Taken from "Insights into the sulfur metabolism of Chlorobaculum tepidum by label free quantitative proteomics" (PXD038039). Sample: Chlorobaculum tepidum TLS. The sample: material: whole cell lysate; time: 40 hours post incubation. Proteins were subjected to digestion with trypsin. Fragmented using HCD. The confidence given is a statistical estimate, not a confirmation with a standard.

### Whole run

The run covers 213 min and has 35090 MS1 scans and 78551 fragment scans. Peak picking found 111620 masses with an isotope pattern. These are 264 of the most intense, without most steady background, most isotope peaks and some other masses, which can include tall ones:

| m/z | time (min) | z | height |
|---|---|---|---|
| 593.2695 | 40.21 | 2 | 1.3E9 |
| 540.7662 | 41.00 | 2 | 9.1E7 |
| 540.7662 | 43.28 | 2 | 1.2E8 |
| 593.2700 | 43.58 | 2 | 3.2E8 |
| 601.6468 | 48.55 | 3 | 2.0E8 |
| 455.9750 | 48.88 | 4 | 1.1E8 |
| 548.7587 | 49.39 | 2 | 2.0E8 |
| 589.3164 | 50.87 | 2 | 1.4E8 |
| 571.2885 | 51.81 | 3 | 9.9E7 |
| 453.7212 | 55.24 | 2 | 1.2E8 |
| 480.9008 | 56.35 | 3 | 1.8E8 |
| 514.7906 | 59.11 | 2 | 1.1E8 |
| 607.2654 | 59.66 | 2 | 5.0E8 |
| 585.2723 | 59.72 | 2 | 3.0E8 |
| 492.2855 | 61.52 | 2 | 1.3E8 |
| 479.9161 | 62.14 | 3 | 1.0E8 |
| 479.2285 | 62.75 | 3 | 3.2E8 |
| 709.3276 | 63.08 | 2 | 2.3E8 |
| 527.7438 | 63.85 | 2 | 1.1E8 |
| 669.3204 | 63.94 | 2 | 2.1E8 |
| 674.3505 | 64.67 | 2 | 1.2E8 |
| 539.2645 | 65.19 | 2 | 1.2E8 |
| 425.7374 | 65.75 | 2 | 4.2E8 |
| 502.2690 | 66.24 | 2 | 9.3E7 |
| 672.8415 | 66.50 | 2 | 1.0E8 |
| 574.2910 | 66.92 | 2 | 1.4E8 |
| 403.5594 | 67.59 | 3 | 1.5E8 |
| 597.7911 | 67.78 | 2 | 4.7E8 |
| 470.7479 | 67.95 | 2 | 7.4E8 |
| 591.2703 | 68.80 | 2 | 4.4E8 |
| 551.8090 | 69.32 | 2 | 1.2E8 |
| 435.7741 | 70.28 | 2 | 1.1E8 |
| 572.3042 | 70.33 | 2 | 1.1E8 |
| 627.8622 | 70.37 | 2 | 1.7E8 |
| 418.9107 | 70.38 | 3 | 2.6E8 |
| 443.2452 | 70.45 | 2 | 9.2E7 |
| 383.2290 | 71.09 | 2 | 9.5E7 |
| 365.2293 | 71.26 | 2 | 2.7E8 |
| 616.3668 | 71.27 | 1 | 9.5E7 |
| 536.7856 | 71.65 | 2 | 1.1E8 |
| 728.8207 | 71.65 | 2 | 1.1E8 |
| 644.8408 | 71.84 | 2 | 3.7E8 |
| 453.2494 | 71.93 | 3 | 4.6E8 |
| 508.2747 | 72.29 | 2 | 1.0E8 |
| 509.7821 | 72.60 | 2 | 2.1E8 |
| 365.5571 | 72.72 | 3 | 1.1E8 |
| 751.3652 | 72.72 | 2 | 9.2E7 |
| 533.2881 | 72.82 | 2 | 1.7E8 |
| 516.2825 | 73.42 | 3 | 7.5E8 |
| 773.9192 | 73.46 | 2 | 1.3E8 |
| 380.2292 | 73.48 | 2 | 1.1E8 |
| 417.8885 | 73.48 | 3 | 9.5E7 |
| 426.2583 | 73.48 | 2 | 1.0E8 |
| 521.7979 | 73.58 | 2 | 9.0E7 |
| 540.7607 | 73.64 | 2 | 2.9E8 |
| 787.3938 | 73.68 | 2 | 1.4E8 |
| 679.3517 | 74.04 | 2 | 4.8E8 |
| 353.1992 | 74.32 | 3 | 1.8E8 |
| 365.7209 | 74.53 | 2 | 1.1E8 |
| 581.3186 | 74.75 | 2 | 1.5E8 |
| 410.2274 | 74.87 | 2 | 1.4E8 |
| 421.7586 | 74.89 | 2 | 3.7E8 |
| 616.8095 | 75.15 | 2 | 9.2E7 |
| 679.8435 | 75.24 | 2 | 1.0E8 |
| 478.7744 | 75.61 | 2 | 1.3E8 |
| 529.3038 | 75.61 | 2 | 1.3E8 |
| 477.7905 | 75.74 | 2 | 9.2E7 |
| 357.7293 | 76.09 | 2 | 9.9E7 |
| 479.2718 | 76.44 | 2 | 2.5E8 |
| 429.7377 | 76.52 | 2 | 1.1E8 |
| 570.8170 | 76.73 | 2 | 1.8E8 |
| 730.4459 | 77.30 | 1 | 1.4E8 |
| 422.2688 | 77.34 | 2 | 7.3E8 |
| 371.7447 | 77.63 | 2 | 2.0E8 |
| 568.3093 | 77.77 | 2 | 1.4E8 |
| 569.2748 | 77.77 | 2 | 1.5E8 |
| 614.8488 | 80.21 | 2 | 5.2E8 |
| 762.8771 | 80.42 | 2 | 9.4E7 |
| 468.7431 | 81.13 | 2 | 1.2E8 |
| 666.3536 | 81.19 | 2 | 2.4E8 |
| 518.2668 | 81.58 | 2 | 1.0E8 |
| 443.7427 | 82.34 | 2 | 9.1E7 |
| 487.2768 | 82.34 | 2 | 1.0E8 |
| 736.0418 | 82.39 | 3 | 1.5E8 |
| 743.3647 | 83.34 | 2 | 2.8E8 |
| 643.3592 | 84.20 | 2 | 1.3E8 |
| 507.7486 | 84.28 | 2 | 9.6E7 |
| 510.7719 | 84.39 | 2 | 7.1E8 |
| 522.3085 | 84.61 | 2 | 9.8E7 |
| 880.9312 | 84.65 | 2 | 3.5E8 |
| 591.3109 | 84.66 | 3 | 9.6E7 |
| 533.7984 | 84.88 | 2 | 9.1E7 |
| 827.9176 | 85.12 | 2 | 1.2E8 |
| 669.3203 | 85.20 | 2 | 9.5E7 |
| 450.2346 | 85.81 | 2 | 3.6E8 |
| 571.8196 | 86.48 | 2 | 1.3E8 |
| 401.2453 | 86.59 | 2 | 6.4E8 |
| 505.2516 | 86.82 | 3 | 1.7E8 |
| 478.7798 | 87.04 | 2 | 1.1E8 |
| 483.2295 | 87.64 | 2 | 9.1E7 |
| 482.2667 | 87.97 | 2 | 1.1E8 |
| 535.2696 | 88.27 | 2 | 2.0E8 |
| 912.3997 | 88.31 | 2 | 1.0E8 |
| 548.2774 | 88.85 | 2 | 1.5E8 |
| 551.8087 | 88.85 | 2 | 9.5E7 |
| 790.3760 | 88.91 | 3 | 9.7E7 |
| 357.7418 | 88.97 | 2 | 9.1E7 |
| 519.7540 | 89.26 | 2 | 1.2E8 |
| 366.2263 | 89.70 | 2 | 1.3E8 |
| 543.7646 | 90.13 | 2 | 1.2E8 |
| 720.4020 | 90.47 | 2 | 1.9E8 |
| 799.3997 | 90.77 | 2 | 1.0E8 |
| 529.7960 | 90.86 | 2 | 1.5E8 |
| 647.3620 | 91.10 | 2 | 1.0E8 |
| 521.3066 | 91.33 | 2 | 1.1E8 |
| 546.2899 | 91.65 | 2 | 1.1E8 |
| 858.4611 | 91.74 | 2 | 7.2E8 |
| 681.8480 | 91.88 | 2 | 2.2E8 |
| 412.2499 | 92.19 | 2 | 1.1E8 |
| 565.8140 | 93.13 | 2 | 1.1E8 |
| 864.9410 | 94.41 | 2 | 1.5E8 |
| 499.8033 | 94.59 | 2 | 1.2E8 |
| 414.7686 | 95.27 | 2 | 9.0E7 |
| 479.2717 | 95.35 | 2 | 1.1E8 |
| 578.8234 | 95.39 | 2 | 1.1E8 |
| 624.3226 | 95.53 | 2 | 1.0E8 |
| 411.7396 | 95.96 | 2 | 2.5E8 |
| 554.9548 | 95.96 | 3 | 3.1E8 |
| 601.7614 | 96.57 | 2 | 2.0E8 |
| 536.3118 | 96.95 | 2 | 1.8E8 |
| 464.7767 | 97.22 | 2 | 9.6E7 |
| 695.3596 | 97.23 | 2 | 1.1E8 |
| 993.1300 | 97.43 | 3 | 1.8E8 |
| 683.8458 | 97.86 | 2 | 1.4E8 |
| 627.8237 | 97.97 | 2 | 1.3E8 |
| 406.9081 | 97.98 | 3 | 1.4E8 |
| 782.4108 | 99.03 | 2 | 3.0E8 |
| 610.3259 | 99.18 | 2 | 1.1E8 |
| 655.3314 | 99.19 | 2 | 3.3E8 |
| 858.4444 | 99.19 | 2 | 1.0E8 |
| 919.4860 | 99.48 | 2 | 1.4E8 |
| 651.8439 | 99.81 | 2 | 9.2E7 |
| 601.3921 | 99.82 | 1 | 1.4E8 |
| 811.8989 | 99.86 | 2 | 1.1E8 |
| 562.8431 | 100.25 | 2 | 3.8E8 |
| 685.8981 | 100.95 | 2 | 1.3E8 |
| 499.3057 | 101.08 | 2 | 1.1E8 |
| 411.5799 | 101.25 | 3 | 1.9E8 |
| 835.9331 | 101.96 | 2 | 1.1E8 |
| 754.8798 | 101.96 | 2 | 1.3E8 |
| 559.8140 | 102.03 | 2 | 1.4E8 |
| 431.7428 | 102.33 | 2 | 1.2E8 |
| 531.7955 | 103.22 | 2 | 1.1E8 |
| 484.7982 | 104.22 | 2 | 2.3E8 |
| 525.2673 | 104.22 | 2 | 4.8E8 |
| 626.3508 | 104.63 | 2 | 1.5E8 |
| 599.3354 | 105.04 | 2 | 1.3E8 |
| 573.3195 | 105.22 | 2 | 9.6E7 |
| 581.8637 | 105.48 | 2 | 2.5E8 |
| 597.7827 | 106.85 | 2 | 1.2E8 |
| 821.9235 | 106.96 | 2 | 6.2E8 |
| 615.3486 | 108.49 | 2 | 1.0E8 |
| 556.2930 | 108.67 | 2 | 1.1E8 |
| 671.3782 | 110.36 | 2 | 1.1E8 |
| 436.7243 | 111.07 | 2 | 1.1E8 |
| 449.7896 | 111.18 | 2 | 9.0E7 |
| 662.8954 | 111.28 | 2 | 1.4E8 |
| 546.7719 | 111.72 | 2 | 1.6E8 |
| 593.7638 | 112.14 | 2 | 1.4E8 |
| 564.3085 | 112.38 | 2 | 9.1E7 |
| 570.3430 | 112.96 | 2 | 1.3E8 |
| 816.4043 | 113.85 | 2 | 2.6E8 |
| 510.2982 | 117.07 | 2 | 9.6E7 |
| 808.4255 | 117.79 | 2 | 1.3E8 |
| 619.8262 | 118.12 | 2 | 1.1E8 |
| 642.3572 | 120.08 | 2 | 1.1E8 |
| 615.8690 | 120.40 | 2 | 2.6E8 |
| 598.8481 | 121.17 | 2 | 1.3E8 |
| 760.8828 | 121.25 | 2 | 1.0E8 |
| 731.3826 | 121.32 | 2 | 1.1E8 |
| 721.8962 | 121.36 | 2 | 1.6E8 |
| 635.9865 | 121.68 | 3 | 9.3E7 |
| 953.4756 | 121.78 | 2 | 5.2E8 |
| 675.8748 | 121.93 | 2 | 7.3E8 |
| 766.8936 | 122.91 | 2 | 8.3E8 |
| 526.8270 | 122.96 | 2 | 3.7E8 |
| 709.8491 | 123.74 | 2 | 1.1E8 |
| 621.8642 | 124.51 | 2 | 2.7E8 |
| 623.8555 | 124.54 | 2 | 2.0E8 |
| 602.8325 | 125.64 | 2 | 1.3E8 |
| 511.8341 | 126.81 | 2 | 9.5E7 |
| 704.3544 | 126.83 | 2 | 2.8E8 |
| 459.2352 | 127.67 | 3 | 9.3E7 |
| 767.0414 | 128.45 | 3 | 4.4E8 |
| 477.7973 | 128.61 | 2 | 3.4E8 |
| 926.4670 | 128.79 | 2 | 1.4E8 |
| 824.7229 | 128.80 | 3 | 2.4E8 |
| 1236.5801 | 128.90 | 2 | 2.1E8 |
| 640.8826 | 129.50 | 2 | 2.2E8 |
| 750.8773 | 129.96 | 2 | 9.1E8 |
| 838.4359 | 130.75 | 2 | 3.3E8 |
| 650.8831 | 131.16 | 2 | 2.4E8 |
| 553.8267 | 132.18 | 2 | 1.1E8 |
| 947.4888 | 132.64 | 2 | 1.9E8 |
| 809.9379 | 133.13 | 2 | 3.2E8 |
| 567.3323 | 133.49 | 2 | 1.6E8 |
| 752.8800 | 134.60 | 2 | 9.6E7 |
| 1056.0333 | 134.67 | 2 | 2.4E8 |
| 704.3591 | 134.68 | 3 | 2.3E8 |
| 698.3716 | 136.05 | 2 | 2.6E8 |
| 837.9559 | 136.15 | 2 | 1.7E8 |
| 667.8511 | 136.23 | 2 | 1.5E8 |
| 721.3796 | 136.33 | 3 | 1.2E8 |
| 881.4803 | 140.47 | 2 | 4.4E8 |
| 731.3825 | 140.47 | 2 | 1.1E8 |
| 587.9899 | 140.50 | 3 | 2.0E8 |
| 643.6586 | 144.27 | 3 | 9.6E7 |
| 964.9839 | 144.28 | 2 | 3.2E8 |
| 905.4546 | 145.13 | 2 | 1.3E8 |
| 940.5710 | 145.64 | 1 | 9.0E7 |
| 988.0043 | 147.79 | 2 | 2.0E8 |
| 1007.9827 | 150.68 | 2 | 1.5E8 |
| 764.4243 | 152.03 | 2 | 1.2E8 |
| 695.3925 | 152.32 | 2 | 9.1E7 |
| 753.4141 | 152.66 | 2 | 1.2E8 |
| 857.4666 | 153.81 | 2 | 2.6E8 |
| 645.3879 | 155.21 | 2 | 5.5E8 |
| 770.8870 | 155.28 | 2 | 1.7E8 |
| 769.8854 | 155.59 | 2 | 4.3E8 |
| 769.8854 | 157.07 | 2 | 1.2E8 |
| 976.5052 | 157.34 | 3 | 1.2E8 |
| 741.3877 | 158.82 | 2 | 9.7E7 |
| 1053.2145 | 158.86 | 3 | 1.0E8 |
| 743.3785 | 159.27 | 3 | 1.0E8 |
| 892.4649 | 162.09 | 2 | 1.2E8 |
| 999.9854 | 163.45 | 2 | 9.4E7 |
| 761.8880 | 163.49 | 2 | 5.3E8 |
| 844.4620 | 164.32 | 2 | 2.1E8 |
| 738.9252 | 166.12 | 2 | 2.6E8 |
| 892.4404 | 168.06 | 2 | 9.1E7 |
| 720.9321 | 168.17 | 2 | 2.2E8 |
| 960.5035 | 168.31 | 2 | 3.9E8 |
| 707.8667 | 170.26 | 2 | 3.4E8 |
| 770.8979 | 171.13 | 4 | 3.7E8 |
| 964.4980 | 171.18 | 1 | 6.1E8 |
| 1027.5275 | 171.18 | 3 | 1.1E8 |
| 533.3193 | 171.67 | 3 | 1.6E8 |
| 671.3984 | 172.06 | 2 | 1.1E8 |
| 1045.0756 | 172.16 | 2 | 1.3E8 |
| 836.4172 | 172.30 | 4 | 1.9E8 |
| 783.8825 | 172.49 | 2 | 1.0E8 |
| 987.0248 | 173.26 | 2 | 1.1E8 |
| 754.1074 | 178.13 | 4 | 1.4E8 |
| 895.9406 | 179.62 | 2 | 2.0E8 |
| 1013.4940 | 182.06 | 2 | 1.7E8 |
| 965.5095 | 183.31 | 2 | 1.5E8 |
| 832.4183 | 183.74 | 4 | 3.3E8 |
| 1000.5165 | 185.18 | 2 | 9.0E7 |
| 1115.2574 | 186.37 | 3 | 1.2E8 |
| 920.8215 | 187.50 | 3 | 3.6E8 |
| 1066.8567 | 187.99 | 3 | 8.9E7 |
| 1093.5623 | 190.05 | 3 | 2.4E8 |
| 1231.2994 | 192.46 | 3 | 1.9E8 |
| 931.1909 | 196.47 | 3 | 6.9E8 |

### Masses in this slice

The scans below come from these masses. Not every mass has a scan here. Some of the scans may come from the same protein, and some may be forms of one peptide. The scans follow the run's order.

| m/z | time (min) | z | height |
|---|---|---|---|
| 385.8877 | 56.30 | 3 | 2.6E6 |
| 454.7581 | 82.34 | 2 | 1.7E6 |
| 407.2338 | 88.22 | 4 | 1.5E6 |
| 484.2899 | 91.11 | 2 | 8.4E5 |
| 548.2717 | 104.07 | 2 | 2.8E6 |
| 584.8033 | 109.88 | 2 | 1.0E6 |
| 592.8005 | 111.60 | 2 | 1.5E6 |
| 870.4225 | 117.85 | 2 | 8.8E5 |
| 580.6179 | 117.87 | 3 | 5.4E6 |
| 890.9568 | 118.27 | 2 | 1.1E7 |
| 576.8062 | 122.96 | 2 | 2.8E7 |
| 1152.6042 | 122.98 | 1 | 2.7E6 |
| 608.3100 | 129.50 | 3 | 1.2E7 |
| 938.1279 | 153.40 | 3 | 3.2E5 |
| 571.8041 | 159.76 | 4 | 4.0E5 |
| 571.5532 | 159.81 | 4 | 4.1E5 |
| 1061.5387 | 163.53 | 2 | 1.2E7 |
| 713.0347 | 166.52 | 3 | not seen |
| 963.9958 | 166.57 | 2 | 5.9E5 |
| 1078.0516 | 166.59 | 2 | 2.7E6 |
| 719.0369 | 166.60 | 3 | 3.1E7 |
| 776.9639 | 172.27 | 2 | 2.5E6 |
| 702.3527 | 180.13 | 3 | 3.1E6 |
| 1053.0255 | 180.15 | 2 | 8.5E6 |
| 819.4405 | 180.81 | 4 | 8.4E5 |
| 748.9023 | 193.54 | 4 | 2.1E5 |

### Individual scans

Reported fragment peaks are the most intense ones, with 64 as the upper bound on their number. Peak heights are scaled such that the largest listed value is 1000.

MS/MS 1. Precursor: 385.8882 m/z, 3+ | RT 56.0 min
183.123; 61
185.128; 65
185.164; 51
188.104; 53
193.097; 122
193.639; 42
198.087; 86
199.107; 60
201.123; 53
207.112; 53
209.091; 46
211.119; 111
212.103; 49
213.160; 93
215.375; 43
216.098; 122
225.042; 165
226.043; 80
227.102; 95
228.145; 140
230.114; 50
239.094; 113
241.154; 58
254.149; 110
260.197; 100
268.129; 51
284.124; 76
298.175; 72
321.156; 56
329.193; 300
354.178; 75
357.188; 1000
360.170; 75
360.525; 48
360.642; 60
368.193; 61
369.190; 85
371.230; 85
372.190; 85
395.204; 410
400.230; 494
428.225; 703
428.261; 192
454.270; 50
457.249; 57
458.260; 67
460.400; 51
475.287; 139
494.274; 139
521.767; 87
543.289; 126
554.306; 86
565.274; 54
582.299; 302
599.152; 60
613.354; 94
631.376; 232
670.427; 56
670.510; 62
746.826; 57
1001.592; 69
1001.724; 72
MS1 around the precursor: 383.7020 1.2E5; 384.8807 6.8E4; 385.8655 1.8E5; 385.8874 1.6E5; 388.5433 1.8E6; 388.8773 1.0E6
Peaks accounted for: int(NT-CO) 188.104 | int(NT-H2O) 198.087 | b2-NH3 211.119 | int(NT) 216.098 | b2 228.145 | int(PGV) 254.149 | y2 260.197 | a3 329.193 | b3 357.188 | int(PGVN) 368.193 | int(GVNT) 372.190 | a4 400.230 | b4 428.225 | y4-NH3 458.260 | y4 475.287 | a6 554.306 | b6-NH3 565.274 | b6 582.299 | y6 631.376
Shortlist:
#1 RAEAPGVNTLK [almost certain]
From: Hydrogenase/sulfur reductase, gamma subunit (hydG-2, Q8KD07)

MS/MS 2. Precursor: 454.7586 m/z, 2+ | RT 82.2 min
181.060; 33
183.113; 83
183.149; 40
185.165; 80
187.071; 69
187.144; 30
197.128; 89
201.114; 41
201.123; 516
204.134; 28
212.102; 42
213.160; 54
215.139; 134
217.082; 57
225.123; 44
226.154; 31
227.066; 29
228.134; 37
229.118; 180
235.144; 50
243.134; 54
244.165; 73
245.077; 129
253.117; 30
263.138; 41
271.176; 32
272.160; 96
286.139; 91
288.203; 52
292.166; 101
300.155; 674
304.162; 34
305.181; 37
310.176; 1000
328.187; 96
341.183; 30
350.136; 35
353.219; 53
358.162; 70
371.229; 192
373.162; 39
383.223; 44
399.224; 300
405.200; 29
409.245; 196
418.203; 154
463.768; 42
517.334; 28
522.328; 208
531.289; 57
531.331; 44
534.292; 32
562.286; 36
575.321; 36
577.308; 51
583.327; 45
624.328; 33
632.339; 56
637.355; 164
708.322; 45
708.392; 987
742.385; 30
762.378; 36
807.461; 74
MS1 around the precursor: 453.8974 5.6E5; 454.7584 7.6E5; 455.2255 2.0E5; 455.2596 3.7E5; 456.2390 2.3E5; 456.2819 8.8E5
Peaks accounted for: b2-H2O 183.113 | int(LV-CO) 185.165 | int(AD) 187.071 | b2 201.123 | int(LV) 213.160 | int(DL) 229.118 | int(VY-CO) 235.144 | a3 244.165 | int(VY) 263.138 | b3 272.160 | int(VAD) 286.139 | y2-H2O 292.166 | int(ADL) 300.155 | y2 310.176 | int(DLV) 328.187 | int(VADL) 399.224 | y3 409.245 | y4 522.328 | y5 637.355 | y6 708.392 | y7 807.461
Shortlist:
#1 TVADLVYK [almost certain]
From: Hydrogenase/sulfur reductase, gamma subunit (hydG-2, Q8KD07)

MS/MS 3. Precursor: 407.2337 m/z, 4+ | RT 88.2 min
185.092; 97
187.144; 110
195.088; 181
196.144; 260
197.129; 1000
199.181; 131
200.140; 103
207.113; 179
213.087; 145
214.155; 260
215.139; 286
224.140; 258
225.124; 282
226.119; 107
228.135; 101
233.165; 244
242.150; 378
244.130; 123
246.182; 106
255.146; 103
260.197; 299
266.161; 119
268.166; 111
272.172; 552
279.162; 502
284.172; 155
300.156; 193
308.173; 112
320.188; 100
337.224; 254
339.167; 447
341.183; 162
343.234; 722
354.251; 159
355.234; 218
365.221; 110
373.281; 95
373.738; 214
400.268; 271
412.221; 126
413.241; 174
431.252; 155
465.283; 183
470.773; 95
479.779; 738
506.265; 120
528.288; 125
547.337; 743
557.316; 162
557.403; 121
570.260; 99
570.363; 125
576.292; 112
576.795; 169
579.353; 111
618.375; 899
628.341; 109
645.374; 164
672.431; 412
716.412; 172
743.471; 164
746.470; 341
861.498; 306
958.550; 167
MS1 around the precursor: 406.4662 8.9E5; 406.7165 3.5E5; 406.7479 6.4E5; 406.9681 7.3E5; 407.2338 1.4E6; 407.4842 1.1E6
Peaks accounted for: int(PD-CO) 185.092 | int(KA) 200.140 | int(PD) 213.087 | a2 214.155 | b2-H2O 224.140 | b2-NH3 225.124 | b2 242.150 | int(DK) 244.130 | y2-NH3 255.146 | y2 272.172 | y8³⁺ 320.188 | b3-H2O 337.224 | int(PDK) 341.183 | b3 355.234 | y6-NH3²⁺ 365.221 | y6²⁺ 373.738 | y3 400.268 | int(PDKA) 412.221 | y7²⁺ 431.252 | b4-H2O 465.283 | y8-H2O²⁺ 470.773 | y8²⁺ 479.779 | y9-NH3²⁺ 528.288 | y4 547.337 | y5 618.375 | y6 746.470 | y7 861.498 | y8 958.550
Shortlist:
#1 QLLQANPDKAFKPR [almost certain]
From: Uncharacterized protein (CT0291, Q8KFN1)

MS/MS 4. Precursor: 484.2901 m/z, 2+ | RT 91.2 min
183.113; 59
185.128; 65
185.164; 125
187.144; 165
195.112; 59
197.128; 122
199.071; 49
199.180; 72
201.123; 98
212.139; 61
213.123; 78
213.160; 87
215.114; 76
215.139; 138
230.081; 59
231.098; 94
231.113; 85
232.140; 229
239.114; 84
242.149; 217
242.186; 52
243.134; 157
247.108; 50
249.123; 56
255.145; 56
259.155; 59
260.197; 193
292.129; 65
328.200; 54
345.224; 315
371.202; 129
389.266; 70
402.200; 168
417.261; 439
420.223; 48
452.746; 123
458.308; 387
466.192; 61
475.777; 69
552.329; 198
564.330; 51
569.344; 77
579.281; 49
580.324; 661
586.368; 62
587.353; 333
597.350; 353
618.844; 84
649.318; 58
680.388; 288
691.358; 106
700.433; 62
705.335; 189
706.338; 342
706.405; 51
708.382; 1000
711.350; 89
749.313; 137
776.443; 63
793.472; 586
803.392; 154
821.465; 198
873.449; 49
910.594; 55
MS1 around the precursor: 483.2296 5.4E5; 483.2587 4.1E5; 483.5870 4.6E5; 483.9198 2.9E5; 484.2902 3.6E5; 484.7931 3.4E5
Peaks accounted for: y2-H2O 242.186 | y2 260.197 | a3 389.266 | b3 417.261 | prec-NH3²⁺ 475.777 | a4 552.329 | b4 580.324 | a5 680.388 | b5-NH3 691.358 | b5 708.382 | a6 793.472 | b6 821.465
Shortlist:
#1 RFIYQIK [highly likely]
From: Uncharacterized protein (CT0291, Q8KFN1)

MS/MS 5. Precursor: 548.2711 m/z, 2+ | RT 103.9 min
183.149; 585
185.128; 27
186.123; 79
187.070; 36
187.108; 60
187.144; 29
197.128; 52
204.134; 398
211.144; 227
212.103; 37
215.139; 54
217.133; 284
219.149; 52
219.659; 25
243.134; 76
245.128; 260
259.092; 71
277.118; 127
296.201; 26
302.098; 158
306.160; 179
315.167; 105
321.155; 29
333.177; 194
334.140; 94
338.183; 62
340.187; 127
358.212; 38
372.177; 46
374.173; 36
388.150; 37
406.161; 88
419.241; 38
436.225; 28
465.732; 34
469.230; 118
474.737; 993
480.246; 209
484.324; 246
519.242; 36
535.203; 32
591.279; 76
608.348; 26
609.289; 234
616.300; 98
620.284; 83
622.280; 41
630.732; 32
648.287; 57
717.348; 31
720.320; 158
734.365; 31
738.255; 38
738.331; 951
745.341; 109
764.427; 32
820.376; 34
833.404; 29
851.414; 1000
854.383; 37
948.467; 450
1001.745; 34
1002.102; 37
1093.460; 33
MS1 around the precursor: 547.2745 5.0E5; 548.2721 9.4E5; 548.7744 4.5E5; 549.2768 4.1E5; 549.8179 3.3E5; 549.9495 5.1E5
Peaks accounted for: int(PI-CO) 183.149 | y2-H2O 186.123 | int(EG) 187.070 | y2-NH3 187.108 | y2 204.134 | int(PI) 211.144 | int(IE-CO) 215.139 | a2 217.133 | int(IE) 243.134 | b2 245.128 | int(EE) 259.092 | int(EF) 277.118 | y3-H2O 315.167 | y3 333.177 | int(FEG) 334.140 | int(PIE) 340.187 | b3 358.212 | int(IEE) 372.177 | int(EEF-H2O) 388.150 | int(EEF) 406.161 | y8-H2O²⁺ 465.732 | int(PIEE) 469.230 | y8²⁺ 474.737 | y4 480.246 | int(IEEF) 519.242 | int(EEFE) 535.203 | y5-H2O 591.279 | y5 609.289 | b5 616.300 | y6-H2O 720.320 | y6 738.331 | int(PIEEFE) 745.341 | y7-H2O 833.404 | y7 851.414 | y8 948.467
Shortlist:
#1 FPIEEFEGK [almost certain]
From: Hydrogenase/sulfur reductase, gamma subunit (hydG-2, Q8KD07)

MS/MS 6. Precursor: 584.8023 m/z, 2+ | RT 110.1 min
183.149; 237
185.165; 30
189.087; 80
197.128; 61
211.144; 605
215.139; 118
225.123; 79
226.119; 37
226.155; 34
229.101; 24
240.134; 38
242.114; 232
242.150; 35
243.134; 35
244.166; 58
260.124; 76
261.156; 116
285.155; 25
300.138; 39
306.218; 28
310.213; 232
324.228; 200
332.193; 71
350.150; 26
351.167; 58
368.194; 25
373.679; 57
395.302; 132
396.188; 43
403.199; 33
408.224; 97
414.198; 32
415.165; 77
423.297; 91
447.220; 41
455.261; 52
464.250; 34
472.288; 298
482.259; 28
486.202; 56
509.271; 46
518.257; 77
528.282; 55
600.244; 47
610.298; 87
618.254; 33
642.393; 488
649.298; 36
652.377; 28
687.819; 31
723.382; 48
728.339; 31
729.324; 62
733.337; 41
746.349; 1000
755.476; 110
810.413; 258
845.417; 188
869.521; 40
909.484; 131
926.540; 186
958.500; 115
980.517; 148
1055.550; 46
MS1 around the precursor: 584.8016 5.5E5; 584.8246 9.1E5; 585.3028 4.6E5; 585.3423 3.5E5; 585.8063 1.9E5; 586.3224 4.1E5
Peaks accounted for: b2 189.087 | b3-H2O 242.114 | b3 260.124 | y2 261.156 | y3 408.224 | y4 610.298 | y5 723.382 | y6 810.413 | y7 909.484 | y8 980.517
Shortlist:
#1 STAVSLW[Oxidation]FNK [highly likely]
From: Uncharacterized protein (CT0291, Q8KFN1)

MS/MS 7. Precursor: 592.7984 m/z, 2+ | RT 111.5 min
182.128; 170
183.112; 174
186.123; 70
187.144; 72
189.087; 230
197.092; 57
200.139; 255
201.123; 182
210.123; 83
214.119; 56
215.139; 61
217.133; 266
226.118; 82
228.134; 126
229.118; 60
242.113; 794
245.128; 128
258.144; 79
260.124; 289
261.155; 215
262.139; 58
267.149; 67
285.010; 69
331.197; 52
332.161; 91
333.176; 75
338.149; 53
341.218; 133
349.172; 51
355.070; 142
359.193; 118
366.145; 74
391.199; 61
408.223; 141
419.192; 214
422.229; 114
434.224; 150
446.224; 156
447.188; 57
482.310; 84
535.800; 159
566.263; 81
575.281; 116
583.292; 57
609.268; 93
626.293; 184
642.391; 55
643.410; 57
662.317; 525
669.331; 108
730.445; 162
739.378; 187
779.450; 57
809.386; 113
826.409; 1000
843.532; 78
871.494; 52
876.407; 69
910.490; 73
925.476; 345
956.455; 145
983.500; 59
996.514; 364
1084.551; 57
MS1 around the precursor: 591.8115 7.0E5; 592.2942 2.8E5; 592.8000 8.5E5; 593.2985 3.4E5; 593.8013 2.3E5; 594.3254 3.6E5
Relative to scan 6, this peptide measures about 15.99 Da heavier. The peaks in common include scan 6's b2, b3, y2 and y3. Moved by the same mass: scan 6's y4 to 626.293, y5 to 739.378, y6 to 826.409, y7 to 925.476, y8 to 996.514.
Peaks accounted for: int(SL-H2O) 183.112 | b2 189.087 | int(SL) 201.123 | b3-H2O 242.113 | int(AVS) 258.144 | b3 260.124 | y2 261.155 | a4 331.197 | int(LW[Dioxidation]) 332.161 | int(W[Dioxidation]F-CO) 338.149 | b4 359.193 | int(W[Dioxidation]F) 366.145 | y3-NH3 391.199 | y3 408.223 | int(SLW[Dioxidation]) 419.192 | b5 446.224 | int(SLW[Dioxidation]F) 566.263 | y4-NH3 609.268 | y4 626.293 | y5 739.378 | y6-NH3 809.386 | y6 826.409 | y7 925.476 | y8 996.514
Shortlist:
#1 STAVSLW[Dioxidation]FNK [highly likely]
From: Uncharacterized protein (CT0291, Q8KFN1)

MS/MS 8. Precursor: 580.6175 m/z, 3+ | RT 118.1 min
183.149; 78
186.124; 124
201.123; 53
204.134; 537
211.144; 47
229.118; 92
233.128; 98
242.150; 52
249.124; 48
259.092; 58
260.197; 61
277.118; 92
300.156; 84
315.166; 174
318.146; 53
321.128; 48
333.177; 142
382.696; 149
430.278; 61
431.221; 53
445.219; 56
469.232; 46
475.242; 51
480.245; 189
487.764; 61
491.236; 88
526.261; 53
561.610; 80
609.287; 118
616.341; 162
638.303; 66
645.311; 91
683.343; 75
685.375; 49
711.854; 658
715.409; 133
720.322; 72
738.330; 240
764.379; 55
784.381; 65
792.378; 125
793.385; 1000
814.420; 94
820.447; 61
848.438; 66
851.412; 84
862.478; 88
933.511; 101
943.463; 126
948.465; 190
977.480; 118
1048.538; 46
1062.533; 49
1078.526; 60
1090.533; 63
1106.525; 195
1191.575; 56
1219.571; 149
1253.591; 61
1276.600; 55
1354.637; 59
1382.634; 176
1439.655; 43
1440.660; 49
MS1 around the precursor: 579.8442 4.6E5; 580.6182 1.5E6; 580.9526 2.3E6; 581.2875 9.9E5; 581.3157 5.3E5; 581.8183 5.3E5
Compared with scan 5, the neutral mass is about 644.30 Da heavier. Recurring here: scan 5's y2, y3, y4, y5, y6, y7 and y8.
Peaks accounted for: int(PI-CO) 183.149 | y2-H2O 186.124 | y2 204.134 | int(PI) 211.144 | int(EF-CO) 249.124 | int(EE) 259.092 | int(EF) 277.118 | y3-H2O 315.166 | b3 318.146 | y3 333.177 | b8²⁺ 445.219 | int(PIEE) 469.232 | int(GNRF) 475.242 | y4 480.245 | int(YGNR) 491.236 | y14³⁺ 561.610 | y5 609.287 | b6 645.311 | y11²⁺ 683.343 | y12²⁺ 711.854 | y6-H2O 720.322 | y6 738.330 | a7 764.379 | y13-H2O²⁺ 784.381 | b7 792.378 | y13²⁺ 793.385 | y7 851.412 | y8 948.465
Shortlist:
#1 GPYGNRFPIEEFEGK [almost certain]
From: Hydrogenase/sulfur reductase, gamma subunit (hydG-2, Q8KD07)

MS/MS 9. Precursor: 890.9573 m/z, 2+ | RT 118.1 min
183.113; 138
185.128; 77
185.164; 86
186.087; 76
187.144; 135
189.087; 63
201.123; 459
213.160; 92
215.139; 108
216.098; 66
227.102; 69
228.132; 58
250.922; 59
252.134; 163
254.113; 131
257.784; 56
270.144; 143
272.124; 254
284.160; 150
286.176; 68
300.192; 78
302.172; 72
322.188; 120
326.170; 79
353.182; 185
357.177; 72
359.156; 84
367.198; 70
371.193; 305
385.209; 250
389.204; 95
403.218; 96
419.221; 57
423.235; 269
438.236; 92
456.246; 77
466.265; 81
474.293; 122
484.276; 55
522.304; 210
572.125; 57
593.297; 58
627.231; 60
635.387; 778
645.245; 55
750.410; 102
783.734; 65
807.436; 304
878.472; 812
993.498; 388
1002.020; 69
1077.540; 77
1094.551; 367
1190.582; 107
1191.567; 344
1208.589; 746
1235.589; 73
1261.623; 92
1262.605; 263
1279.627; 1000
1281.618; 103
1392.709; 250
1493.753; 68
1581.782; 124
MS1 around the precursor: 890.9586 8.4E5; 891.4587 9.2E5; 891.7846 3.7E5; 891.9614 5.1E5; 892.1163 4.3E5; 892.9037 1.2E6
Peaks accounted for: b2-H2O 183.113 | int(LA) 185.128 | int(IV-CO) 185.164 | int(AN) 186.087 | int(TL-CO) 187.144 | int(TS) 189.087 | b2 201.123 | int(IV) 213.160 | int(TL) 215.139 | int(NT) 216.098 | b3-H2O 270.144 | int(STL-H2O) 284.160 | int(TLA) 286.176 | int(STL) 302.172 | y2 322.188 | int(AGDI) 357.177 | b4-H2O 371.193 | int(GDIV) 385.209 | b4 389.204 | int(TSTL) 403.218 | y3 423.235 | b5-H2O 484.276 | y4 522.304 | y5 635.387 | y6 750.410 | y7 807.436 | y8 878.472 | y9 993.498 | y10 1094.551 | y11-H2O 1190.582 | y11-NH3 1191.567 | y11 1208.589 | y12-H2O 1261.623 | y12-NH3 1262.605 | y12 1279.627 | y13 1392.709 | y14 1493.753
Shortlist:
#1 VTSTLANTDAGDIVTFR [almost certain]
From: Hydrogenase/sulfur reductase, gamma subunit (hydG-2, Q8KD07)

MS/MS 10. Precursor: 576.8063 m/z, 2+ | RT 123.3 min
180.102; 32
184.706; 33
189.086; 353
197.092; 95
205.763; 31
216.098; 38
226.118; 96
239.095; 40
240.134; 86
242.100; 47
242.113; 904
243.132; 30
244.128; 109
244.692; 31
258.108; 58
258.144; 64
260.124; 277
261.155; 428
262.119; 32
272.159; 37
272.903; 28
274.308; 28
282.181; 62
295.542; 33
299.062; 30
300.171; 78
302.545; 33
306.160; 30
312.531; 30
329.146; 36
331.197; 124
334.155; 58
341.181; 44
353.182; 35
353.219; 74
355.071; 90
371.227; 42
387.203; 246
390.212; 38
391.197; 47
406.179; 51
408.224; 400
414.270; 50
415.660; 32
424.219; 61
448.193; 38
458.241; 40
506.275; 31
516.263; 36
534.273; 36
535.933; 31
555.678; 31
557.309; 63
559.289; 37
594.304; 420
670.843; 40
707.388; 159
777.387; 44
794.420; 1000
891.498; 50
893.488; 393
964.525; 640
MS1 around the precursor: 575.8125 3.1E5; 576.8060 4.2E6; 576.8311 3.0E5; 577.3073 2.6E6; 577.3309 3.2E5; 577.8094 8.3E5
Against scan 6, this peptide measures about 15.99 Da lighter. The peaks in common include that scan's b2, b3, y2 and y3. Moved by the same mass: scan 6's y4 to 594.304, y5 to 707.388, y6 to 794.420, y7 to 893.488, y8 to 964.525.
Peaks accounted for: b2 189.086 | int(AVS-H2O) 240.134 | b3-H2O 242.113 | y2-NH3 244.128 | int(AVS) 258.144 | b3 260.124 | y2 261.155 | int(FN) 262.119 | int(TAV) 272.159 | int(LW) 300.171 | int(WF-CO) 306.160 | int(WF) 334.155 | b4-H2O 341.181 | int(AVSL) 371.227 | int(SLW) 387.203 | y3-H2O 390.212 | y3-NH3 391.197 | y3 408.224 | int(SLWF) 534.273 | y4 594.304 | y5 707.388 | y6-NH3 777.387 | y6 794.420 | y7 893.488 | y8 964.525
Shortlist:
#1 STAVSLWFNK [almost certain]
From: Uncharacterized protein (CT0291, Q8KFN1)

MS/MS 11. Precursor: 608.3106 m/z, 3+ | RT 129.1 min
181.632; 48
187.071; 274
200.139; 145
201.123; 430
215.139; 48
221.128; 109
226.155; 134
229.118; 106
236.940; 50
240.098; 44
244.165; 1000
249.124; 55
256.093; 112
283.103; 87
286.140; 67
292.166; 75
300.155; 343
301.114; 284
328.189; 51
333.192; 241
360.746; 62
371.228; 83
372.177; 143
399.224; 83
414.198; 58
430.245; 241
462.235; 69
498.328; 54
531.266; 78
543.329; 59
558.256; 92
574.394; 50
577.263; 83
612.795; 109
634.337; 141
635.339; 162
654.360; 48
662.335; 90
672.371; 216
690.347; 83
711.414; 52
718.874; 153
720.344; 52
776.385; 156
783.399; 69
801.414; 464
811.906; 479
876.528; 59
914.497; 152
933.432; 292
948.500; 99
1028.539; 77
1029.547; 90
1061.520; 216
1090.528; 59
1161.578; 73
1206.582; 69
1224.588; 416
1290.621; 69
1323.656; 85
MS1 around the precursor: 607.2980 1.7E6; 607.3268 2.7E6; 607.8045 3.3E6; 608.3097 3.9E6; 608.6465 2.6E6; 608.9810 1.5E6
Against scan 2, the neutral mass is about 914.41 Da heavier. The peaks in common include that scan's b2. Shifted by that mass: scan 2's y2 to 1224.588 (y9 here), y3 to 1323.656 (y10 here).
Peaks accounted for: b2 201.123 | int(DL) 229.118 | a3 244.165 | int(VAD) 286.140 | int(YK) 292.166 | int(ADL) 300.155 | int(DLV) 328.189 | y2 333.192 | int(VADL) 399.224 | y3 462.235 | y8²⁺ 531.266 | y4 577.263 | y9²⁺ 612.795 | y10²⁺ 662.335 | y5 690.347 | y11²⁺ 718.874 | y12²⁺ 776.385 | y13²⁺ 811.906 | y7 933.432 | y8 1061.520 | y9-H2O 1206.582 | y9 1224.588 | y10 1323.656
Shortlist:
#1 TVADLVYKNELDEWK [almost certain]
From: Hydrogenase/sulfur reductase, gamma subunit (hydG-2, Q8KD07)
Further peaks fit a co-eluting peptide: DANLEELWPK (2+), giving b2 187.071 | b3 301.114 | b4 414.198 | y3 430.245 | y4 543.329 | y5 672.371 | y6 801.414 | y7 914.497 | y8 1028.539

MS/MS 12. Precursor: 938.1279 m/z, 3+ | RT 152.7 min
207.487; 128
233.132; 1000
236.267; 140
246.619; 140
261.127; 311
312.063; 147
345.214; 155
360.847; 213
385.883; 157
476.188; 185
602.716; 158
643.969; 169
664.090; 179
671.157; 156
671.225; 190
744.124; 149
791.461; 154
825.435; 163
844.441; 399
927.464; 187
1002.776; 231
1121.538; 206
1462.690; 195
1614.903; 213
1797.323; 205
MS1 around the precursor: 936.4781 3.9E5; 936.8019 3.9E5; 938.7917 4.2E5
Peaks accounted for: none
Shortlist: no confident match

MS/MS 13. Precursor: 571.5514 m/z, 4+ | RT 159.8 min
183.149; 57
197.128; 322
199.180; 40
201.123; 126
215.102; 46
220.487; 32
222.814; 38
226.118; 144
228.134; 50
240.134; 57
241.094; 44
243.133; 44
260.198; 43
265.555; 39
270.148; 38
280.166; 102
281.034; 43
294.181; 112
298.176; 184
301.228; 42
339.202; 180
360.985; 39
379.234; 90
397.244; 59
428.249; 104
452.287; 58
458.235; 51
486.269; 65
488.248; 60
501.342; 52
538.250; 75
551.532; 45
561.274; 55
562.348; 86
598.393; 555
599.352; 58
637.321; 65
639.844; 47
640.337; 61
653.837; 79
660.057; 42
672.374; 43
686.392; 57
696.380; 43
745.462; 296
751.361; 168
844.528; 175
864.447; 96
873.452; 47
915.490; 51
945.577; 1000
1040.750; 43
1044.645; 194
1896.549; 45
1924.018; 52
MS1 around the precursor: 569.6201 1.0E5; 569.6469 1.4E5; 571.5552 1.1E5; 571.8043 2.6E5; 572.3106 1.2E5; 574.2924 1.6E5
Peaks accounted for: b2-H2O 240.134 | y2 294.181 | b3-H2O 339.202 | b4 428.249 | y4 538.250 | y5 637.321 | b6 640.337 | b11²⁺ 653.837 | y6 751.361 | y7 864.447 | b8 915.490
Shortlist:
#1 KEVAPDKFDLYLLNVDEFK [almost certain]
From: Uncharacterized protein (CT0291, Q8KFN1)

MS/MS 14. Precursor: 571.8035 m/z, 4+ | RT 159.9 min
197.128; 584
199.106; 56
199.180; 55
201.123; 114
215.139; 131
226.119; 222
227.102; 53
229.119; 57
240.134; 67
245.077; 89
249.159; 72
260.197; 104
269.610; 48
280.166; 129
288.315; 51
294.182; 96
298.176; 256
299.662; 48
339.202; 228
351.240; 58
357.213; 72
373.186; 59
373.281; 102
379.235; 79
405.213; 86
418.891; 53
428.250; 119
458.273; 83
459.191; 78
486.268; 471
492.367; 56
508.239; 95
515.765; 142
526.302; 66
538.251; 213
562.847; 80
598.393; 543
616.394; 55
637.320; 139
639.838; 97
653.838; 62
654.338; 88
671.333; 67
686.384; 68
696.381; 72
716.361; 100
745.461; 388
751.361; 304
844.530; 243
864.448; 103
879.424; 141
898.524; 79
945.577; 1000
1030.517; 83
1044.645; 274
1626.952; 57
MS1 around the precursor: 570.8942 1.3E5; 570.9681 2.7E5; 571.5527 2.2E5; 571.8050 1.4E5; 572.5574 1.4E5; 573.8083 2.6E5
Peaks accounted for: b2-H2O 240.134 | y2 294.182 | b3-H2O 339.202 | b3 357.213 | y3-H2O 405.213 | b4 428.250 | b9²⁺ 515.765 | y4 538.251 | y5 637.320 | b11²⁺ 653.838 | b11²⁺+i 654.338 | int(PDKFDL) 716.361 | y6 751.361 | y7 864.448 | b9 1030.517
Shortlist:
#1 KEVAPDKFDLYLLNVDEFK with an M+1 precursor [almost certain]
From: Uncharacterized protein (CT0291, Q8KFN1)

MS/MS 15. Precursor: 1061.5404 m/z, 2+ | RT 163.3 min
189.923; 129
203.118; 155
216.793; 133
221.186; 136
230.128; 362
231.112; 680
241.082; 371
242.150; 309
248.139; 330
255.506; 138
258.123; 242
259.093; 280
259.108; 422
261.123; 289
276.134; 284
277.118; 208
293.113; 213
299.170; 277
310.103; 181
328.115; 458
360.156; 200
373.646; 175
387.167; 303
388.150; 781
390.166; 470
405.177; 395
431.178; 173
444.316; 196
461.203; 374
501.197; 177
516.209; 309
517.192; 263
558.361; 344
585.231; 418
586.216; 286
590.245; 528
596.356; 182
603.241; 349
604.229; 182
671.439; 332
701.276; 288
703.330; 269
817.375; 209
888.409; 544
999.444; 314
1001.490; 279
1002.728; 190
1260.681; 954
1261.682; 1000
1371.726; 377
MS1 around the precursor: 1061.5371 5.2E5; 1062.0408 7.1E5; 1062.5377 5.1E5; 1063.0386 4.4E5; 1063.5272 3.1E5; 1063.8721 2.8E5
Peaks accounted for: a2 248.139 | b2-H2O 258.123 | b2-NH3 259.108 | b2 276.134 | int(LNA) 299.170 | b3-H2O 387.167 | b3-NH3 388.150 | int(PYE) 390.166 | b3 405.177 | y4 444.316 | int(PYEA) 461.203 | b4-H2O 516.209 | b4-NH3 517.192 | y5 558.361 | int(PYEAE) 590.245 | b5-H2O 603.241 | b5-NH3 604.229 | y6 671.439 | int(PYEAEL) 703.330 | y11 1260.681 | y11+i 1261.682 | y12-NH3 1371.726
Shortlist:
#1 QFEESIQPYEAELNAIIK [highly likely]
From: Uncharacterized protein (CT0291, Q8KFN1)

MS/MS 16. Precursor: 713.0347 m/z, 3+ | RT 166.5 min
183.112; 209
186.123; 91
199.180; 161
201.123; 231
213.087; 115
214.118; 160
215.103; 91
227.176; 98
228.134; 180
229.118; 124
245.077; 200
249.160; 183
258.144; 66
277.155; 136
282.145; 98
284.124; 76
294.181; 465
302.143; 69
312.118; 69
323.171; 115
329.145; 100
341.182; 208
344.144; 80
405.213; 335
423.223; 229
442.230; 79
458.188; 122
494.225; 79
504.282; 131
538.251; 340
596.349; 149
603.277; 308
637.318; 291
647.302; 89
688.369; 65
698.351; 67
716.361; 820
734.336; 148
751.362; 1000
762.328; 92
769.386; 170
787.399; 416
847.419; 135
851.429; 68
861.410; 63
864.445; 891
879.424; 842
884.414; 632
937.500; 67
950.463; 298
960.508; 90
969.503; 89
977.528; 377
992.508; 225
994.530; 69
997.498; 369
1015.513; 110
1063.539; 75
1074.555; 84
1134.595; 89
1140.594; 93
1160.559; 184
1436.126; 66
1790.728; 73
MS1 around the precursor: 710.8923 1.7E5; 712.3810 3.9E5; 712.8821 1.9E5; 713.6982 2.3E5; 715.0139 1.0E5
Peaks accounted for: none
Shortlist: unidentified

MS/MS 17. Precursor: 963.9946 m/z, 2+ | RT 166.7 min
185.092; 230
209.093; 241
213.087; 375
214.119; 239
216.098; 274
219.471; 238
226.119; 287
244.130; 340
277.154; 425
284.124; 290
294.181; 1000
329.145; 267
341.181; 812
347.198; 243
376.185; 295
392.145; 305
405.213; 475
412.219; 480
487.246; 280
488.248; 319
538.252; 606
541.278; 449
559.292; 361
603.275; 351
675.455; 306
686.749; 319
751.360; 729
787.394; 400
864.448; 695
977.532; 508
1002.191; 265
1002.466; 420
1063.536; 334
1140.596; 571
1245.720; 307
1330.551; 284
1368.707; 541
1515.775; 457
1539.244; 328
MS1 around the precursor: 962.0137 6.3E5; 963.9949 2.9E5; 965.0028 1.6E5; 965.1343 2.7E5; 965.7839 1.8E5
Against scan 13, the neutral mass is about 356.20 Da lighter. Recurring here: that scan's y2, y4, y6 and y7. Moved by the same mass: scan 13's b8 to 559.292 (b5 here).
Peaks accounted for: int(PD-CO) 185.092 | int(PD) 213.087 | int(NV) 214.119 | int(DK) 244.130 | y2-NH3 277.154 | b3 284.124 | y2 294.181 | int(NVD) 329.145 | int(PDK) 341.181 | int(FDL) 376.185 | int(DEF) 392.145 | y3-H2O 405.213 | b4 412.219 | int(PDKF) 488.248 | y4 538.252 | b5-H2O 541.278 | b5 559.292 | int(PDKFD) 603.275 | y6 751.360 | b7 787.394 | y7 864.448 | y8 977.532 | y9 1140.596 | y11 1368.707 | y12 1515.775
Shortlist:
#1 APDKFDLYLLNVDEFK [almost certain]
From: Uncharacterized protein (CT0291, Q8KFN1)

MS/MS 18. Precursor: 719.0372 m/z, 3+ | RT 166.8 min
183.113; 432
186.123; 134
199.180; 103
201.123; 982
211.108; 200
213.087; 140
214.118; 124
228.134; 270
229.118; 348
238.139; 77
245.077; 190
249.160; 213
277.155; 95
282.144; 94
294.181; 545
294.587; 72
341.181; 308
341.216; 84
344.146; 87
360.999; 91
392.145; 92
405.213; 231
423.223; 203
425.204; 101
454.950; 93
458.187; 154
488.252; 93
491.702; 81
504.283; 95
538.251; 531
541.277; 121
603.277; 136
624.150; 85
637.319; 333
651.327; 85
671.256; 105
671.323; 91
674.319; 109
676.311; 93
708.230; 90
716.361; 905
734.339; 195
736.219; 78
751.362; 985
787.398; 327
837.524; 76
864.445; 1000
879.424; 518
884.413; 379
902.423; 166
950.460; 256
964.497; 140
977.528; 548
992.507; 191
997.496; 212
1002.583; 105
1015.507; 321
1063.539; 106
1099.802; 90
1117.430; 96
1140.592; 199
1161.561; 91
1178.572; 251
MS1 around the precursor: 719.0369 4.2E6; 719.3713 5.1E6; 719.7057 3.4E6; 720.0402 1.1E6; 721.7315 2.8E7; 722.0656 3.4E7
Against scan 13, this peptide measures about 128.09 Da lighter. Shared peaks include that scan's y2, y4, y5, y6 and y7. Moved by the same mass: scan 13's b8 to 787.398 (b7 here).
Peaks accounted for: int(NV-CO) 186.123 | a2 201.123 | b2-H2O 211.108 | int(PD) 213.087 | int(NV) 214.118 | int(LN) 228.134 | b2 229.118 | int(DE) 245.077 | y2-NH3 277.155 | b3-H2O 282.144 | y2 294.181 | int(PDK) 341.181 | int(LLN) 341.216 | int(VDE) 344.146 | int(DEF) 392.145 | y3-H2O 405.213 | y3 423.223 | int(NVDE) 458.187 | int(PDKF) 488.252 | int(KFDL) 504.283 | y4 538.251 | int(PDKFD) 603.277 | y5 637.319 | int(PDKFDL) 716.361 | y6-NH3 734.339 | y6 751.362 | b7 787.398 | y7 864.445 | b8-H2O 884.413 | b8 902.423 | y8 977.528 | b9-H2O 997.496 | b9 1015.507 | y9 1140.592 | b10 1178.572
Shortlist:
#1 EVAPDKFDLYLLNVDEFK [almost certain]
From: Uncharacterized protein (CT0291, Q8KFN1)

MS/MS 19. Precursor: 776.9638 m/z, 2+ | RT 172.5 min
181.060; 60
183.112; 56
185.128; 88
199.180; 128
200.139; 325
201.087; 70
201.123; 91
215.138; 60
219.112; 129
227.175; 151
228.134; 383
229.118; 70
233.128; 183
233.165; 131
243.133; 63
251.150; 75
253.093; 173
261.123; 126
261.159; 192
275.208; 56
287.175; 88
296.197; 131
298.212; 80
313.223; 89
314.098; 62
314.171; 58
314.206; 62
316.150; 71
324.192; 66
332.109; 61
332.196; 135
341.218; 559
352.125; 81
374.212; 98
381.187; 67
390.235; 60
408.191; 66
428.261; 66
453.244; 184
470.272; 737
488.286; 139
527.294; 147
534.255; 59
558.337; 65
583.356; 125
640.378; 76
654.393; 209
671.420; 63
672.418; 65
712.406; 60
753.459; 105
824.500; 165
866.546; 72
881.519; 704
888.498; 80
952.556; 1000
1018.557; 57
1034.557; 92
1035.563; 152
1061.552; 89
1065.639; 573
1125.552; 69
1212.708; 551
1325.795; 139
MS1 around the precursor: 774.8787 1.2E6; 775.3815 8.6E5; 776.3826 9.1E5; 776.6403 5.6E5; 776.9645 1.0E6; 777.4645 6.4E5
Peaks accounted for: int(IA) 185.128 | int(LL-CO) 199.180 | a2 200.139 | int(LL) 227.175 | b2 228.134 | int(LF-CO) 233.165 | int(LF) 261.159 | int(IAL) 298.212 | a3 313.223 | b3-NH3 324.192 | int(FIA) 332.196 | b3 341.218 | y4-NH3 453.244 | y4 470.272 | b4 488.286 | y5 583.356 | y6 654.393 | b7-NH3 712.406 | y8 824.500 | y9 881.519 | y10 952.556 | y11 1065.639 | y12 1212.708 | y13 1325.795
Shortlist:
#1 NLLFIAGGIALPPTR [almost certain]
From: Hydrogenase/sulfur reductase, gamma subunit (hydG-2, Q8KD07)

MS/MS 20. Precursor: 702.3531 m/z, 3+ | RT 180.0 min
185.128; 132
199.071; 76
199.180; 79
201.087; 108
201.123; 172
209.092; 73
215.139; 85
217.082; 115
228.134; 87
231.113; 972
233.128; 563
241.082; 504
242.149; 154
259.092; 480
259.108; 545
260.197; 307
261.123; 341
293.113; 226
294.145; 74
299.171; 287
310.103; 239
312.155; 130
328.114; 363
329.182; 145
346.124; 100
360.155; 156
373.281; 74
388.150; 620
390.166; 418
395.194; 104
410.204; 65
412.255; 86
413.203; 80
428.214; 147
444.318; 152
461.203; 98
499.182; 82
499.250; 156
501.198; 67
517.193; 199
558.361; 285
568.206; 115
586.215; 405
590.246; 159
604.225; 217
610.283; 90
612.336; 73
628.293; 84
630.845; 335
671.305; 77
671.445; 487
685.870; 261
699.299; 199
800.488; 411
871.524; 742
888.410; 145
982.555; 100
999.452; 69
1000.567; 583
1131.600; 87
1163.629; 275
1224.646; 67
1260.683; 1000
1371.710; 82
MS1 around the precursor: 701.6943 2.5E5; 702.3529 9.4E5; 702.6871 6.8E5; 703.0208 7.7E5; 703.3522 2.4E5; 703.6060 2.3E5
Relative to scan 15, this peptide measures about 17.03 Da lighter. Shared peaks include that scan's y4, y5, y6 and y11. Shifted by that mass: scan 15's b2 to 259.108, b3 to 388.150.
Peaks accounted for: int(AI) 185.128 | int(ES-H2O) 199.071 | int(EA) 201.087 | int(SI) 201.123 | int(ES) 217.082 | int(LN) 228.134 | a2 231.113 | int(PY-CO) 233.128 | int(EE-H2O) 241.082 | int(IQ) 242.149 | int(EE) 259.092 | b2 259.108 | y2 260.197 | int(PY) 261.123 | int(YE) 293.113 | int(LNA) 299.171 | int(EES-H2O) 328.114 | int(SIQ) 329.182 | int(EES) 346.124 | a3 360.155 | y3 373.281 | b3 388.150 | int(PYE) 390.166 | int(LNAI) 412.255 | int(AELN) 428.214 | y4 444.318 | int(PYEA) 461.203 | b4-H2O 499.182 | b4 517.193 | y5 558.361 | b5-H2O 586.215 | int(PYEAE) 590.246 | b5 604.225 | y11²⁺ 630.845 | y6 671.445 | y12-H2O²⁺ 685.870 | b6-H2O 699.299 | y7 800.488 | y8 871.524 | y9-H2O 982.555 | y9 1000.567 | y10 1163.629 | y11 1260.683 | y12-NH3 1371.710
Shortlist:
#1 [Gln->pyro-Glu]-QFEESIQPYEAELNAIIK [almost certain]
From: Uncharacterized protein (CT0291, Q8KFN1)

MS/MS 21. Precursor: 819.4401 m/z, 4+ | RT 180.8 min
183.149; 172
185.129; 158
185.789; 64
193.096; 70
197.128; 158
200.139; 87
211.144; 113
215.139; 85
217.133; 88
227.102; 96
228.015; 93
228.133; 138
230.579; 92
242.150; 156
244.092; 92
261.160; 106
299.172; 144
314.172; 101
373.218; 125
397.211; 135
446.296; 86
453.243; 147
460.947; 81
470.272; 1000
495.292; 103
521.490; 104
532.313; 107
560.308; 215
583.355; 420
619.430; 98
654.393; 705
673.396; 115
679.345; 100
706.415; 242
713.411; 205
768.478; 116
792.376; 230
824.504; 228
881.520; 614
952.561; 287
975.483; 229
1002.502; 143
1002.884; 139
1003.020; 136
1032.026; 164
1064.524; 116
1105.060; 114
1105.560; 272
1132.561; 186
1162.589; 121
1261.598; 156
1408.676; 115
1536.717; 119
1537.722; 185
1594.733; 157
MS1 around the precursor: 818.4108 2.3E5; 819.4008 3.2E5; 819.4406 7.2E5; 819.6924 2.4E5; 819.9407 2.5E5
Against scan 19, the neutral mass is about 1721.82 Da heavier. Shared peaks include that scan's y4, y5, y6, y8, y9 and y10.
Peaks accounted for: int(PI-CO) 183.149 | int(IA) 185.129 | int(PI) 211.144 | int(IAG) 242.150 | int(LF) 261.160 | int(IAGG) 299.172 | y3 373.218 | y4-NH3 453.243 | y4 470.272 | y5 583.355 | y6 654.393 | y8 824.504 | y9 881.520 | y10 952.561 | b17²⁺ 975.483 | b18²⁺ 1032.026 | b19²⁺ 1105.560 | b10 1132.561 | b11 1261.598 | b12 1408.676 | b13 1537.722 | b14 1594.733
Shortlist:
#1 GPYGN[Deamidated]RFPIEEFEGKNLLFIAGGIALPPTR [more likely than not]
From: Hydrogenase/sulfur reductase, gamma subunit (hydG-2, Q8KD07), if the peptide is right

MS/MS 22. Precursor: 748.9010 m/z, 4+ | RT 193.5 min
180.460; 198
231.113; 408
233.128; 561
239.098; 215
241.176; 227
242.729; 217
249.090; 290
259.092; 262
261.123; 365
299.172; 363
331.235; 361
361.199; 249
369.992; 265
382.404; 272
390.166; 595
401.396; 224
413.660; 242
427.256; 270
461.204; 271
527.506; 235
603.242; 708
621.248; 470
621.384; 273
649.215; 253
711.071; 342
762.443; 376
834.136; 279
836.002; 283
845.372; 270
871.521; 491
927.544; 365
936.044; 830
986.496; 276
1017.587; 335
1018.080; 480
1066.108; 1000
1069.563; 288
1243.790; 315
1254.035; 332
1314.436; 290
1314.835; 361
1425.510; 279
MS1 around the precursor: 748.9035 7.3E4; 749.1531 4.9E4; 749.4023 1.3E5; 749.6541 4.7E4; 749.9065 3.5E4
Peaks accounted for: int(PY-CO) 233.128 | int(EE) 259.092 | int(PY) 261.123 | int(LNA) 299.172 | y3 331.235 | int(PYE) 390.166 | int(PYEA) 461.204 | b5-H2O 603.242 | b5 621.248 | y19³⁺ 711.071 | y15²⁺ 836.002 | b7-NH3 845.372 | y16²⁺ 871.521 | y17-NH3²⁺ 927.544 | y17²⁺ 936.044 | y18²⁺ 1017.587 | y18²⁺+i 1018.080 | y19²⁺ 1066.108 | y11 1243.790 | y12 1314.835
Shortlist:
#1 QFEESIQPYEAELNAIIKKLESTLAK [highly likely]
From: Uncharacterized protein (CT0291, Q8KFN1)

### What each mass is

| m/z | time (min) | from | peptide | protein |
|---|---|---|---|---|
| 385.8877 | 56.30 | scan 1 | RAEAPGVNTLK | hydG-2 |
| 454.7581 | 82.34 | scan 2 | TVADLVYK | hydG-2 |
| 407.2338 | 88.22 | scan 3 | QLLQANPDKAFKPR | Uncharacterized protein (Q8KFN1) |
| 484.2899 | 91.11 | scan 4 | RFIYQIK | Uncharacterized protein (Q8KFN1) |
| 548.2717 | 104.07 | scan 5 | FPIEEFEGK | hydG-2 |
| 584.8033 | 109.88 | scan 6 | STAVSLW[Oxidation]FNK | Uncharacterized protein (Q8KFN1) |
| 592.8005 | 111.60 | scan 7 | STAVSLW[Dioxidation]FNK | Uncharacterized protein (Q8KFN1) |
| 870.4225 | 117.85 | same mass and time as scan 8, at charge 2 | GPYGNRFPIEEFEGK | hydG-2 |
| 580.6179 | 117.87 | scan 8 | GPYGNRFPIEEFEGK | hydG-2 |
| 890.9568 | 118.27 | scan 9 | VTSTLANTDAGDIVTFR | hydG-2 |
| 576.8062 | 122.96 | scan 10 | STAVSLWFNK | Uncharacterized protein (Q8KFN1) |
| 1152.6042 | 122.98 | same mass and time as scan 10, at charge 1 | STAVSLWFNK | Uncharacterized protein (Q8KFN1) |
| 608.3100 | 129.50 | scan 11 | TVADLVYKNELDEWK | hydG-2 |
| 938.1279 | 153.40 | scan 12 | unassigned | - |
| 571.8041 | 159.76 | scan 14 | KEVAPDKFDLYLLNVDEFK with an M+1 precursor | Uncharacterized protein (Q8KFN1) |
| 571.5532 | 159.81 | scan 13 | KEVAPDKFDLYLLNVDEFK | Uncharacterized protein (Q8KFN1) |
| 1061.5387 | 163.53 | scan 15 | QFEESIQPYEAELNAIIK | Uncharacterized protein (Q8KFN1) |
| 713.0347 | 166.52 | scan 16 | unassigned | - |
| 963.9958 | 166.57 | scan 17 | APDKFDLYLLNVDEFK | Uncharacterized protein (Q8KFN1) |
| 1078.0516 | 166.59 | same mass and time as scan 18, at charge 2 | EVAPDKFDLYLLNVDEFK | Uncharacterized protein (Q8KFN1) |
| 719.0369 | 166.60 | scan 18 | EVAPDKFDLYLLNVDEFK | Uncharacterized protein (Q8KFN1) |
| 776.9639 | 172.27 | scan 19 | NLLFIAGGIALPPTR | hydG-2 |
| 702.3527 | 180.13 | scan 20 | [Gln->pyro-Glu]-QFEESIQPYEAELNAIIK | Uncharacterized protein (Q8KFN1) |
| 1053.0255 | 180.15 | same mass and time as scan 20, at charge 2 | [Gln->pyro-Glu]-QFEESIQPYEAELNAIIK | Uncharacterized protein (Q8KFN1) |
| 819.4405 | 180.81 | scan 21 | GPYGN[Deamidated]RFPIEEFEGKNLLFIAGGIALPPTR (uncertain) | hydG-2, if the peptide is right |
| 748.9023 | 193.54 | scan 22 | QFEESIQPYEAELNAIIKKLESTLAK | Uncharacterized protein (Q8KFN1) |

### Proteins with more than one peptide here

- Scans 1, 2, 5, 8, 9, 11 and 19: 7 peptides of Hydrogenase/sulfur reductase, gamma subunit (hydG-2, Q8KD07). These scans cover residues 14-24, 80-126 and 150-164 of its 278 residues. Scan 21 may belong here too.
- Scans 3, 4, 6, 7, 10, 13, 14, 15, 17, 18, 20 and 22: 8 peptides of Uncharacterized protein (CT0291, Q8KFN1). These scans cover residues 18-36, 55-80, 105-118, 128-137 and 156-162 of its 163 residues.